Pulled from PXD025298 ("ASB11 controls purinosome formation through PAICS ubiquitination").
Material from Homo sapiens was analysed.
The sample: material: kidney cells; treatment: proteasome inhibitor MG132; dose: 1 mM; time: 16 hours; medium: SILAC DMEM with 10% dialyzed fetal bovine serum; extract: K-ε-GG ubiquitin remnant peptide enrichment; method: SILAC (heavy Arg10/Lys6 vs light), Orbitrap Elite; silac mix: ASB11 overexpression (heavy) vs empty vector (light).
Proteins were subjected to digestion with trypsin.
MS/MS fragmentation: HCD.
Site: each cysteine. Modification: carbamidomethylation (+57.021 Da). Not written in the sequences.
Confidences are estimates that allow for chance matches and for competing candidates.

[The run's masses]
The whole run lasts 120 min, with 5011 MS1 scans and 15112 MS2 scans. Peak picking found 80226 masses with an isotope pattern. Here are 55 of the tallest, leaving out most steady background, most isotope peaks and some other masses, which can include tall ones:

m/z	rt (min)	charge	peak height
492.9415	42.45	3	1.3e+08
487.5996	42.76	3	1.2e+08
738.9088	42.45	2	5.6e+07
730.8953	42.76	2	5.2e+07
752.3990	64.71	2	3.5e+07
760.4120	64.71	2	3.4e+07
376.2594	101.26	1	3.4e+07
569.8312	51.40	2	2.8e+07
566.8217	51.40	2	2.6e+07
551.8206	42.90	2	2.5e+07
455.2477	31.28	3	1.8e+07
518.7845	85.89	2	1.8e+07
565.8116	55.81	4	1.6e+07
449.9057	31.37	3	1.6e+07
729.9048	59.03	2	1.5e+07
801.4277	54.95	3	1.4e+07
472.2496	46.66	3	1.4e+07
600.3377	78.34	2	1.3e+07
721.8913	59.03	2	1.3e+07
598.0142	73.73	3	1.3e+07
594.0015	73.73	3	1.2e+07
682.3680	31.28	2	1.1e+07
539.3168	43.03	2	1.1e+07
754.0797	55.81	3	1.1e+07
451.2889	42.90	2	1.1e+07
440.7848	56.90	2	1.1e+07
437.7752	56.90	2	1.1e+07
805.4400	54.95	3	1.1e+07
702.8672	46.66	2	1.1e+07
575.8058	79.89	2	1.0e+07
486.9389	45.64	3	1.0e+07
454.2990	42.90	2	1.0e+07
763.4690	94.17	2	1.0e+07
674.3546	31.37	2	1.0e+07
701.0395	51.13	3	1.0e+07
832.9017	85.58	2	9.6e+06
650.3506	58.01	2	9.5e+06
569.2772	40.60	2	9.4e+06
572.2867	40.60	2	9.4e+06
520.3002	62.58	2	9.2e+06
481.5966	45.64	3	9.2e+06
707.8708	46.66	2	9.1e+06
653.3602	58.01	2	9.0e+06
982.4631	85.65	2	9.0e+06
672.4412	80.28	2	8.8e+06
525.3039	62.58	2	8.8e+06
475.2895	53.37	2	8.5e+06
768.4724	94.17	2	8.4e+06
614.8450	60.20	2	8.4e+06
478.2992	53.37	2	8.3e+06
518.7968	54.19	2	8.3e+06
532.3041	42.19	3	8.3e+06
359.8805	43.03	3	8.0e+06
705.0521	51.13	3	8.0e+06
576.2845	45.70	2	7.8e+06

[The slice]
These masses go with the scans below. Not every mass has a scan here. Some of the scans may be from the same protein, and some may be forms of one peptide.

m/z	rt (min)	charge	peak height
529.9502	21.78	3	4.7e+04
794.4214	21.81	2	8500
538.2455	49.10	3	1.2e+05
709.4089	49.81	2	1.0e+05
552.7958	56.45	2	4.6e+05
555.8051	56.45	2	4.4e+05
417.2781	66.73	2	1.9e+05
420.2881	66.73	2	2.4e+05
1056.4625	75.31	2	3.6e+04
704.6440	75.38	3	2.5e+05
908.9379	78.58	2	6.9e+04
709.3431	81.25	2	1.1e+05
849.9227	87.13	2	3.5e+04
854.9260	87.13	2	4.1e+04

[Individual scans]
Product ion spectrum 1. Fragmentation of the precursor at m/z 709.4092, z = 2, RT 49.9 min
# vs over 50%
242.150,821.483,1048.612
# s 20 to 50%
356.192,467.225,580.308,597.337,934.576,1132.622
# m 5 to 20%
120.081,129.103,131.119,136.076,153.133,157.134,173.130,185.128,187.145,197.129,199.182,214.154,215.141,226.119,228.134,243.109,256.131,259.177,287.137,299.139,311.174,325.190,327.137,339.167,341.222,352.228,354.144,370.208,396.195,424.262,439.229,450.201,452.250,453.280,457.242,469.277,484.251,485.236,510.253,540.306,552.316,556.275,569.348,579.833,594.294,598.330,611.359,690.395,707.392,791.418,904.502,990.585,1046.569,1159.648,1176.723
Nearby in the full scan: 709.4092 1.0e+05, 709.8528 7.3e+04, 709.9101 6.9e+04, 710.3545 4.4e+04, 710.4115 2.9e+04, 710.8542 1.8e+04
Labelled peaks:
* 153.13 = y1
* 157.13 = internal-AL-CO
* 185.13 = internal-AL
* 214.15 = a3
* 228.13 = internal-NI
* 242.15 = b3
* 243.11 = internal-QN
* 256.13 = internal-PAS
* 341.22 = internal-NII
* 352.23 = y4
* 356.19 = internal-LQN
* 370.21 = b4
* 453.28 = y5
* 467.23 = b5-NH3
* 469.28 = internal-LQNI
* 484.25 = b5
* 485.24 = internal-PASTGA
* 540.31 = y6
* 569.35 = a6
* 579.83 = y12-H2O^2
* 580.31 = b6-NH3
* 597.34 = b6
* 690.40 = y8-H2O
* 821.48 = y9
* 934.58 = y10
* 1048.61 = y11
* 1159.65 = y12-NH3
Proposed peptide: GALQNIIPASTGAAK(+6.02), probability 0.99

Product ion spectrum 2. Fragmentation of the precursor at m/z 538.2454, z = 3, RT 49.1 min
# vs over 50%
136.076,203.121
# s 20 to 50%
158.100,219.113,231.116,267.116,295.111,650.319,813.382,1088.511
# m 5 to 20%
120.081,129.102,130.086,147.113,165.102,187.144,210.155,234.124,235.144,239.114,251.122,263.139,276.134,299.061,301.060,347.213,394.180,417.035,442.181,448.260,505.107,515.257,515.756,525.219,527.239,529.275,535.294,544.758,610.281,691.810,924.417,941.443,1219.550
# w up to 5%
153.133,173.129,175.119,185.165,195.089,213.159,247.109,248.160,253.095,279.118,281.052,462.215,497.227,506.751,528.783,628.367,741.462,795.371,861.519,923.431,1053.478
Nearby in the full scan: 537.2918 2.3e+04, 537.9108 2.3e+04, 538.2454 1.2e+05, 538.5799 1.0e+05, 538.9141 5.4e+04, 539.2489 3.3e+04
Labelled peaks:
* 120.08 = imm F
* 136.08 = imm Y
* 153.13 = y1
* 195.09 = internal-HG
* 203.12 = a2
* 210.16 = y2
* 231.12 = b2
* 235.14 = internal-VY-CO
* 239.11 = internal-TH
* 251.12 = internal-MF-CO
* 263.14 = internal-VY
* 267.12 = internal-YM-CO
* 276.13 = internal-FQ
* 279.12 = internal-MF
* 295.11 = internal-YM
* 347.21 = y3
* 394.18 = b3
* 442.18 = internal-YMF
* 448.26 = y4
* 462.22 = y8-H2O^2
* 497.23 = a4
* 525.22 = b4
* 535.29 = y5
* 544.76 = y9^2
* 610.28 = y10^2
* 650.32 = y6
* 691.81 = y11^2
* 795.37 = y7-H2O
* 813.38 = y7
* 923.43 = y8-H2O
* 924.42 = y8-NH3
* 941.44 = y8
* 1088.51 = y9
* 1219.55 = y10
Proposed peptide: MVYMFQYDSTHGK(+6.02), probability 0.99

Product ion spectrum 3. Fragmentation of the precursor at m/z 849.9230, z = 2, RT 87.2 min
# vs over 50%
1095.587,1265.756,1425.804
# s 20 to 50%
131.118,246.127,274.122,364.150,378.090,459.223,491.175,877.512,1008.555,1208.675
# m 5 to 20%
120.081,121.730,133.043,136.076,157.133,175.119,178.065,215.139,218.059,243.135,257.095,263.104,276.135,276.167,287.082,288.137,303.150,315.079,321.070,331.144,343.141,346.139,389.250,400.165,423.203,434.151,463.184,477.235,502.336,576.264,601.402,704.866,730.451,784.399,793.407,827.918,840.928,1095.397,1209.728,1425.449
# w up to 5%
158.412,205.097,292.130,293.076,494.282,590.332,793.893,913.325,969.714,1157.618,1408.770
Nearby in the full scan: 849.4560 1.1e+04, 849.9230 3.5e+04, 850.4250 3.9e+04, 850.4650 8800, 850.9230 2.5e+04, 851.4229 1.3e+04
Labelled peaks:
* 120.08 = imm F
* 133.04 = imm C(cam)
* 175.12 = y1
* 215.14 = internal-LT
* 218.06 = internal-CG
* 246.13 = a2
* 274.12 = b2
* 276.17 = y2
* 293.08 = internal-CC-CO
* 321.07 = internal-CC
* 331.14 = internal-CGL
* 378.09 = internal-CCG
* 389.25 = y3
* 434.15 = b3
* 463.18 = a4
* 491.18 = b4
* 502.34 = y4
* 601.40 = y5
* 730.45 = y6
* 840.93 = parent-H2O^2
* 877.51 = y7
* 1008.56 = y8
* 1095.59 = y9
* 1208.68 = y10
Proposed peptide: LCCGLSMFEVILTR, probability 0.99

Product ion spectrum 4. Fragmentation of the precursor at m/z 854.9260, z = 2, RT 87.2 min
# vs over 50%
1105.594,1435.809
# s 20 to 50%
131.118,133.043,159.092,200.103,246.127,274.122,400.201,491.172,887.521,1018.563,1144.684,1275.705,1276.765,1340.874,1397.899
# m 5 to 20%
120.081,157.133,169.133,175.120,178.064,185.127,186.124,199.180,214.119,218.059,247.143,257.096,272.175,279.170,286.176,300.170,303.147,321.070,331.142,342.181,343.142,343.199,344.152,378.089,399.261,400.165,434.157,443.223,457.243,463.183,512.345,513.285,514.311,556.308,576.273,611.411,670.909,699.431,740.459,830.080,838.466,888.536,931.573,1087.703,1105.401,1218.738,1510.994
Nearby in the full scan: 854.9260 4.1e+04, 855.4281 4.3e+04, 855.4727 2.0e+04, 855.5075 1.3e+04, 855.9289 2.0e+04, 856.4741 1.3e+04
Relative to scan 3, the neutral mass is about 10.01 Da heavier. Shared peaks include that scan's b2, b3 and b4. Shifted by that mass: scan 3's y1 to 185.13, y2 to 286.18, y3 to 399.26, y4 to 512.35, y5 to 611.41.
Labelled peaks:
* 120.08 = imm F
* 133.04 = imm C(cam)
* 185.13 = y1
* 246.13 = a2
* 274.12 = b2
* 286.18 = y2
* 331.14 = internal-CGL
* 378.09 = internal-CCG
* 399.26 = y3
* 434.16 = b3
* 463.18 = a4
* 491.17 = b4
* 512.35 = y4
* 611.41 = y5
* 740.46 = y6
* 887.52 = y7
* 888.54 = y7 M+1
* 1018.56 = y8
* 1105.59 = y9
* 1275.71 = y11
Proposed peptide: LCCGLSMFEVILTR(+10.01), probability 0.99

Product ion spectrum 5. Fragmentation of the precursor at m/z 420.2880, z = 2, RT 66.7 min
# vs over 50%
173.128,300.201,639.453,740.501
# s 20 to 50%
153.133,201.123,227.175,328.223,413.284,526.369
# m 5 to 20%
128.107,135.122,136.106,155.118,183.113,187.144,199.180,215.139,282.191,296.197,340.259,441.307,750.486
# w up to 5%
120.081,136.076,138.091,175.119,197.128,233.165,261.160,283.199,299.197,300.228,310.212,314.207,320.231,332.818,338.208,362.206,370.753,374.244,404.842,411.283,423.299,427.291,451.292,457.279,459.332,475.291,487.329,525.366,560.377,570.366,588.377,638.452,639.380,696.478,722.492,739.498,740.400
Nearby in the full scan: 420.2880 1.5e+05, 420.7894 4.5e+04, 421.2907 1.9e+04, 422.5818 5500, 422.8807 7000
Labelled peaks:
* 120.08 = imm F
* 135.12 = y1-H2O
* 136.11 = y1-NH3
* 153.13 = y1
* 173.13 = a2
* 183.11 = b2-H2O
* 187.14 = internal-TL-CO
* 197.13 = internal-TL-H2O
* 199.18 = internal-LL-CO
* 201.12 = b2
* 215.14 = internal-TL
* 227.18 = internal-LL
* 233.17 = internal-LF-CO
* 261.16 = internal-LF
* 282.19 = y2-H2O
* 283.20 = y2-H2O M+1
* 296.20 = b3-H2O
* 300.20 = y2
* 310.21 = internal-TLL-H2O
* 314.21 = b3
* 320.23 = y5^2
* 328.22 = internal-TLL
* 340.26 = internal-LLL
* 370.75 = y6^2
* 374.24 = internal-LLF
* 411.28 = parent-H2O^2
* 413.28 = y3
* 427.29 = b4
* 441.31 = internal-TLLL
* 487.33 = internal-LLLF
* 526.37 = y4
* 639.45 = y5
* 722.49 = y6-H2O
* 740.50 = y6
Proposed peptide: VTLLLFK(+6.02), probability 0.50; VTLIIFK(+6.02), probability 0.50

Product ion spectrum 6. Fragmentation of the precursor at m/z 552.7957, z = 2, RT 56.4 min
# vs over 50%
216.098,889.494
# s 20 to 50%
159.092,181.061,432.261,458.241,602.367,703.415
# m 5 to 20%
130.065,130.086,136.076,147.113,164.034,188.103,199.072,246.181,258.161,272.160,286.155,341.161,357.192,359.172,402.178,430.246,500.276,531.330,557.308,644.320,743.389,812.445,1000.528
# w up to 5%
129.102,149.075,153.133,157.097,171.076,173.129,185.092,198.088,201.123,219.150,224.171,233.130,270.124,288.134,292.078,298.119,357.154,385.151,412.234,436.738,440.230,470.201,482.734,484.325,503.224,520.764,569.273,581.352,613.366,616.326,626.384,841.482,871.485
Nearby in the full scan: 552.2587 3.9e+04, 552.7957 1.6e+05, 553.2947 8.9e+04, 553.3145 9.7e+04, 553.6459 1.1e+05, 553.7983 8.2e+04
Labelled peaks:
* 129.10 = y1-H2O
* 130.09 = y1-NH3
* 147.11 = y1
* 159.09 = imm W
* 188.10 = a2
* 198.09 = b2-H2O
* 199.07 = b2-NH3
* 216.10 = b2
* 246.18 = y2
* 258.16 = internal-VW-CO
* 270.12 = internal-WT-H2O
* 272.16 = internal-TAV
* 286.16 = internal-VW
* 288.13 = internal-WT
* 341.16 = internal-WTA-H2O
* 357.19 = internal-AVW
* 359.17 = internal-WTA
* 385.15 = b3-NH3
* 402.18 = b3
* 432.26 = y3
* 436.74 = y7-NH3^2
* 458.24 = internal-WTAV
* 500.28 = y8-H2O^2
* 503.22 = b4
* 531.33 = y4
* 602.37 = y5
* 703.42 = y6
* 871.49 = y7-H2O
* 889.49 = y7
* 1000.53 = y8-NH3
Proposed peptide: SQWTAVWVK, probability 0.99

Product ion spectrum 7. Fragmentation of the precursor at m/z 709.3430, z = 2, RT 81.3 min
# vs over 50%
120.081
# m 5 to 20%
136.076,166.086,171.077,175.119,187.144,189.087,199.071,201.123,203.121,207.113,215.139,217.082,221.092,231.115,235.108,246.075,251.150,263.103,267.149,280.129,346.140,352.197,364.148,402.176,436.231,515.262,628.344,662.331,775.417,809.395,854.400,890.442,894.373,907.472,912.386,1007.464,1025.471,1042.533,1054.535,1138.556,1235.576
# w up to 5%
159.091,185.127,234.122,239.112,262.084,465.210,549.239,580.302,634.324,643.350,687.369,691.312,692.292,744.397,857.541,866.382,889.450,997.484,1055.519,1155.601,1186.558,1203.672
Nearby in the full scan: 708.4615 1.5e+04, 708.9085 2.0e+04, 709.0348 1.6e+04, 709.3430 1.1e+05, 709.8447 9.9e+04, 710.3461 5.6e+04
Labelled peaks:
* 120.08 = imm F
* 136.08 = imm Y
* 166.09 = y1
* 189.09 = a2
* 199.07 = b2-H2O
* 207.11 = internal-SF-CO
* 217.08 = b2
* 235.11 = internal-SF
* 239.11 = internal-TH
* 251.15 = internal-HL
* 263.10 = y2-NH3
* 280.13 = y2
* 346.14 = b3-H2O
* 352.20 = internal-THL
* 364.15 = b3
* 402.18 = internal-YTH
* 515.26 = internal-YTHL
* 549.24 = internal-FYTH
* 643.35 = y5
* 744.40 = y6
* 889.45 = y7-H2O
* 890.44 = y7-NH3
* 894.37 = b7-H2O
* 907.47 = y7
* 912.39 = b7
* 997.48 = a8
* 1007.46 = b8-H2O
* 1025.47 = b8
* 1054.54 = y8
* 1138.56 = b9
* 1235.58 = b10-NH3
Proposed peptide: ESFFYTHLINF, probability 0.99

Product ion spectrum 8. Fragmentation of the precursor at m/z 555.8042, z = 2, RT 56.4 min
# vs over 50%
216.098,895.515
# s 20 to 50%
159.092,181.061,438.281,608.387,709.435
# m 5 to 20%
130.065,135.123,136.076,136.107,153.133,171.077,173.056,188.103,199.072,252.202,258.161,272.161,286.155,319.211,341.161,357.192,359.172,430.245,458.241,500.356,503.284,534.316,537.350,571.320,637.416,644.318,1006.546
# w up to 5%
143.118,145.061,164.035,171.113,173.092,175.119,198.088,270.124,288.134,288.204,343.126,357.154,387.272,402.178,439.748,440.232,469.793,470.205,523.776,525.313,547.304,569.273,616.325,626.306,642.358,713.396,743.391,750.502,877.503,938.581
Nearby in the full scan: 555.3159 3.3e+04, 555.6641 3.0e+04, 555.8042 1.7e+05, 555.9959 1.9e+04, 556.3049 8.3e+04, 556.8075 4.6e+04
Relative to scan 6, this peptide measures about 6.02 Da heavier. Shared peaks include scan 6's b2 and b3. Shifted by that mass: that scan's y1 to 153.13, y2 to 252.20, y3 to 438.28, y4 to 537.35, y5 to 608.39.
Labelled peaks:
* 135.12 = y1-H2O
* 136.11 = y1-NH3
* 143.12 = internal-AV-CO
* 153.13 = y1
* 159.09 = imm W
* 171.11 = internal-AV
* 173.09 = internal-TA
* 188.10 = a2
* 198.09 = b2-H2O
* 199.07 = b2-NH3
* 216.10 = b2
* 252.20 = y2
* 258.16 = internal-VW-CO
* 270.12 = internal-WT-H2O
* 272.16 = internal-TAV
* 286.16 = internal-VW
* 288.13 = internal-WT
* 341.16 = internal-WTA-H2O
* 357.19 = internal-AVW
* 359.17 = internal-WTA
* 402.18 = b3
* 438.28 = y3
* 439.75 = y7-NH3^2
* 458.24 = internal-WTAV
* 503.28 = y8-H2O^2
* 537.35 = y4
* 608.39 = y5
* 709.44 = y6
* 877.50 = y7-H2O
* 895.52 = y7
* 1006.55 = y8-NH3
Proposed peptide: SQWTAVWVK(+6.02), probability 0.99

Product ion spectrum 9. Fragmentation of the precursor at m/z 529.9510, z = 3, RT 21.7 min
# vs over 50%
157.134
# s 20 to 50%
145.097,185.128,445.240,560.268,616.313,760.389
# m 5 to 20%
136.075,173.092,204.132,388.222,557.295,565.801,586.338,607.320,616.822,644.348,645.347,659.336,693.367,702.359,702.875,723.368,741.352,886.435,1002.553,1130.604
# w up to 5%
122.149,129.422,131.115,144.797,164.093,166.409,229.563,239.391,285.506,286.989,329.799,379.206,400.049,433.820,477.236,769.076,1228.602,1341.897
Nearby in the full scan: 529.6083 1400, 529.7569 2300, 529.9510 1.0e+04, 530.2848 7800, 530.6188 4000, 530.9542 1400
Labelled peaks:
* 145.10 = internal-TA-CO
* 157.13 = a2
* 173.09 = internal-TA
* 185.13 = b2
* 204.13 = y2
* 388.22 = y4
* 445.24 = y5
* 557.30 = y10-NH3^2
* 560.27 = y6
* 565.80 = y10^2
* 586.34 = b6
* 607.32 = y11-H2O^2
* 616.31 = y11^2
* 616.82 = y11^2 M+1
* 659.34 = y7
* 693.37 = y13-H2O^2
* 702.36 = y13^2
* 760.39 = y8
* 1002.55 = y9
* 1130.60 = y10
Proposed peptide: AITATQK(+114.04)TVDGPSGK, probability 0.99

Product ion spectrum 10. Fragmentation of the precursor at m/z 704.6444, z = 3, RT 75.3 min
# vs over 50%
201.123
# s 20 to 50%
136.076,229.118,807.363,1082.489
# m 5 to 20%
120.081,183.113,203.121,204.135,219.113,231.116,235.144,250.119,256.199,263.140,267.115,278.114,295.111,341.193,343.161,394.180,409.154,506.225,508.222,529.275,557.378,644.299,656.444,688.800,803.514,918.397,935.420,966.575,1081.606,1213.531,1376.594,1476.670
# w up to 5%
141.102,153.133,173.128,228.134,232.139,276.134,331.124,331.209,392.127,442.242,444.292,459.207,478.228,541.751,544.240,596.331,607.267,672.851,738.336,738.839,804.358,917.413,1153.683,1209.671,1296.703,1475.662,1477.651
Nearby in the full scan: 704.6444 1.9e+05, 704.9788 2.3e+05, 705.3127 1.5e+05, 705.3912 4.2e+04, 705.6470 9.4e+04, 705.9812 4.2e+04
Labelled peaks:
* 120.08 = imm F
* 136.08 = imm Y
* 201.12 = a2
* 203.12 = internal-MV-CO
* 204.14 = y2
* 228.13 = internal-LN
* 229.12 = b2
* 231.12 = internal-MV
* 235.14 = internal-VY-CO
* 250.12 = internal-NY-CO
* 263.14 = internal-VY
* 267.12 = internal-YM-CO
* 276.13 = internal-FQ
* 278.11 = internal-NY
* 295.11 = internal-YM
* 341.19 = y3
* 343.16 = b3
* 394.18 = internal-YMV
* 409.15 = internal-NYM
* 442.24 = y4
* 459.21 = y8-H2O^2
* 478.23 = a4
* 506.23 = b4
* 508.22 = internal-NYMV
* 529.28 = y5
* 541.75 = y9^2
* 607.27 = y10^2
* 644.30 = y6
* 688.80 = y11^2
* 738.34 = y12^2
* 738.84 = y12^2 M+1
* 807.36 = y7
* 917.41 = y8-H2O
* 918.40 = y8-NH3
* 935.42 = y8
* 1082.49 = y9
* 1213.53 = y10
* 1376.59 = y11
* 1475.66 = y12
* 1476.67 = y12 M+1
* 1477.65 = y12 M+2
Proposed peptide: DLNYMVYMFQYDSTHGK, probability 0.99

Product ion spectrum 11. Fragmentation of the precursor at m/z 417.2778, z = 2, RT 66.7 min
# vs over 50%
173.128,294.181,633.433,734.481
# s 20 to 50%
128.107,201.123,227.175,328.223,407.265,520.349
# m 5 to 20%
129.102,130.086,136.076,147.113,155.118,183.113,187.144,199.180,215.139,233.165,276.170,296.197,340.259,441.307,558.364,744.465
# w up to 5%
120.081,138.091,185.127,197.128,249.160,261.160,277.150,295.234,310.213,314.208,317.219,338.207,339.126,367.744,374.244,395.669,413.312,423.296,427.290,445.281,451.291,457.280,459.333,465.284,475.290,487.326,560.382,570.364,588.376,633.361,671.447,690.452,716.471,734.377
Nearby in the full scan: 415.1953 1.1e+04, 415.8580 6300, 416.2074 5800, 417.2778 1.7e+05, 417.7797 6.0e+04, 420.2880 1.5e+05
Labelled peaks:
* 120.08 = imm F
* 129.10 = y1-H2O
* 130.09 = y1-NH3
* 147.11 = y1
* 173.13 = a2
* 183.11 = b2-H2O
* 187.14 = internal-TL-CO
* 197.13 = internal-TL-H2O
* 199.18 = internal-LL-CO
* 201.12 = b2
* 215.14 = internal-TL
* 227.18 = internal-LL
* 233.17 = internal-LF-CO
* 261.16 = internal-LF
* 276.17 = y2-H2O
* 294.18 = y2
* 296.20 = b3-H2O
* 310.21 = internal-TLL-H2O
* 314.21 = b3
* 317.22 = y5^2
* 328.22 = internal-TLL
* 340.26 = internal-LLL
* 367.74 = y6^2
* 374.24 = internal-LLF
* 407.27 = y3
* 427.29 = b4
* 441.31 = internal-TLLL
* 487.33 = internal-LLLF
* 520.35 = y4
* 633.43 = y5
* 716.47 = y6-H2O
* 734.48 = y6
Proposed peptide: VTLLLFK, probability 0.50; VTLIIFK, probability 0.50

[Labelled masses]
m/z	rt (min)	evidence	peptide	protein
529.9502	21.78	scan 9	AITATQK(+114.04)TVDGPSGK	GAPDH
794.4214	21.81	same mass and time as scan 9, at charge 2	AITATQK(+114.04)TVDGPSGK	GAPDH
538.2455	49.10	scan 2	MVYMFQYDSTHGK(+6.02)	GAPDH
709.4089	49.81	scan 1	GALQNIIPASTGAAK(+6.02)	GAPDH
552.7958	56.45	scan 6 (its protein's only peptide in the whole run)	SQWTAVWVK	SERINC1 (rests on one peptide)
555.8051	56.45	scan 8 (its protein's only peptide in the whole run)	SQWTAVWVK(+6.02)	SERINC1 (rests on one peptide)
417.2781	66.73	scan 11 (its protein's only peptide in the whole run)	VTLLLFK (I or L uncertain)	TPRKB (or a close relative) (rests on one peptide)
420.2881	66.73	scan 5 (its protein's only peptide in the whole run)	VTLLLFK(+6.02) (I or L uncertain)	TPRKB (or a close relative) (rests on one peptide)
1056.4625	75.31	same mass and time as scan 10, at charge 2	DLNYMVYMFQYDSTHGK	GAPDH
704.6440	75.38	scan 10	DLNYMVYMFQYDSTHGK	GAPDH
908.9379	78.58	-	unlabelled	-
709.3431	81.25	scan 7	ESFFYTHLINF	CYFIP1
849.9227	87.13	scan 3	LCCGLSMFEVILTR	CYFIP1 (or a close relative)
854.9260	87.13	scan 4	LCCGLSMFEVILTR(+10.01)	CYFIP1 (or a close relative)

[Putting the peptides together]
- Scans 1, 2, 9 and 10: 4 peptides of Glyceraldehyde-3-phosphate dehydrogenase (GAPDH, P04406). These scans cover residues 39-55, 180-194 and 201-215 of its 335 residues.
- Scans 3, 4 and 7: 2 peptides of Cytoplasmic FMR1-interacting protein 1 (CYFIP1, Q7L576). These scans cover residues 598-608 and 1086-1099 of its 1253 residues. 1 of the peptides could also come from a close relative.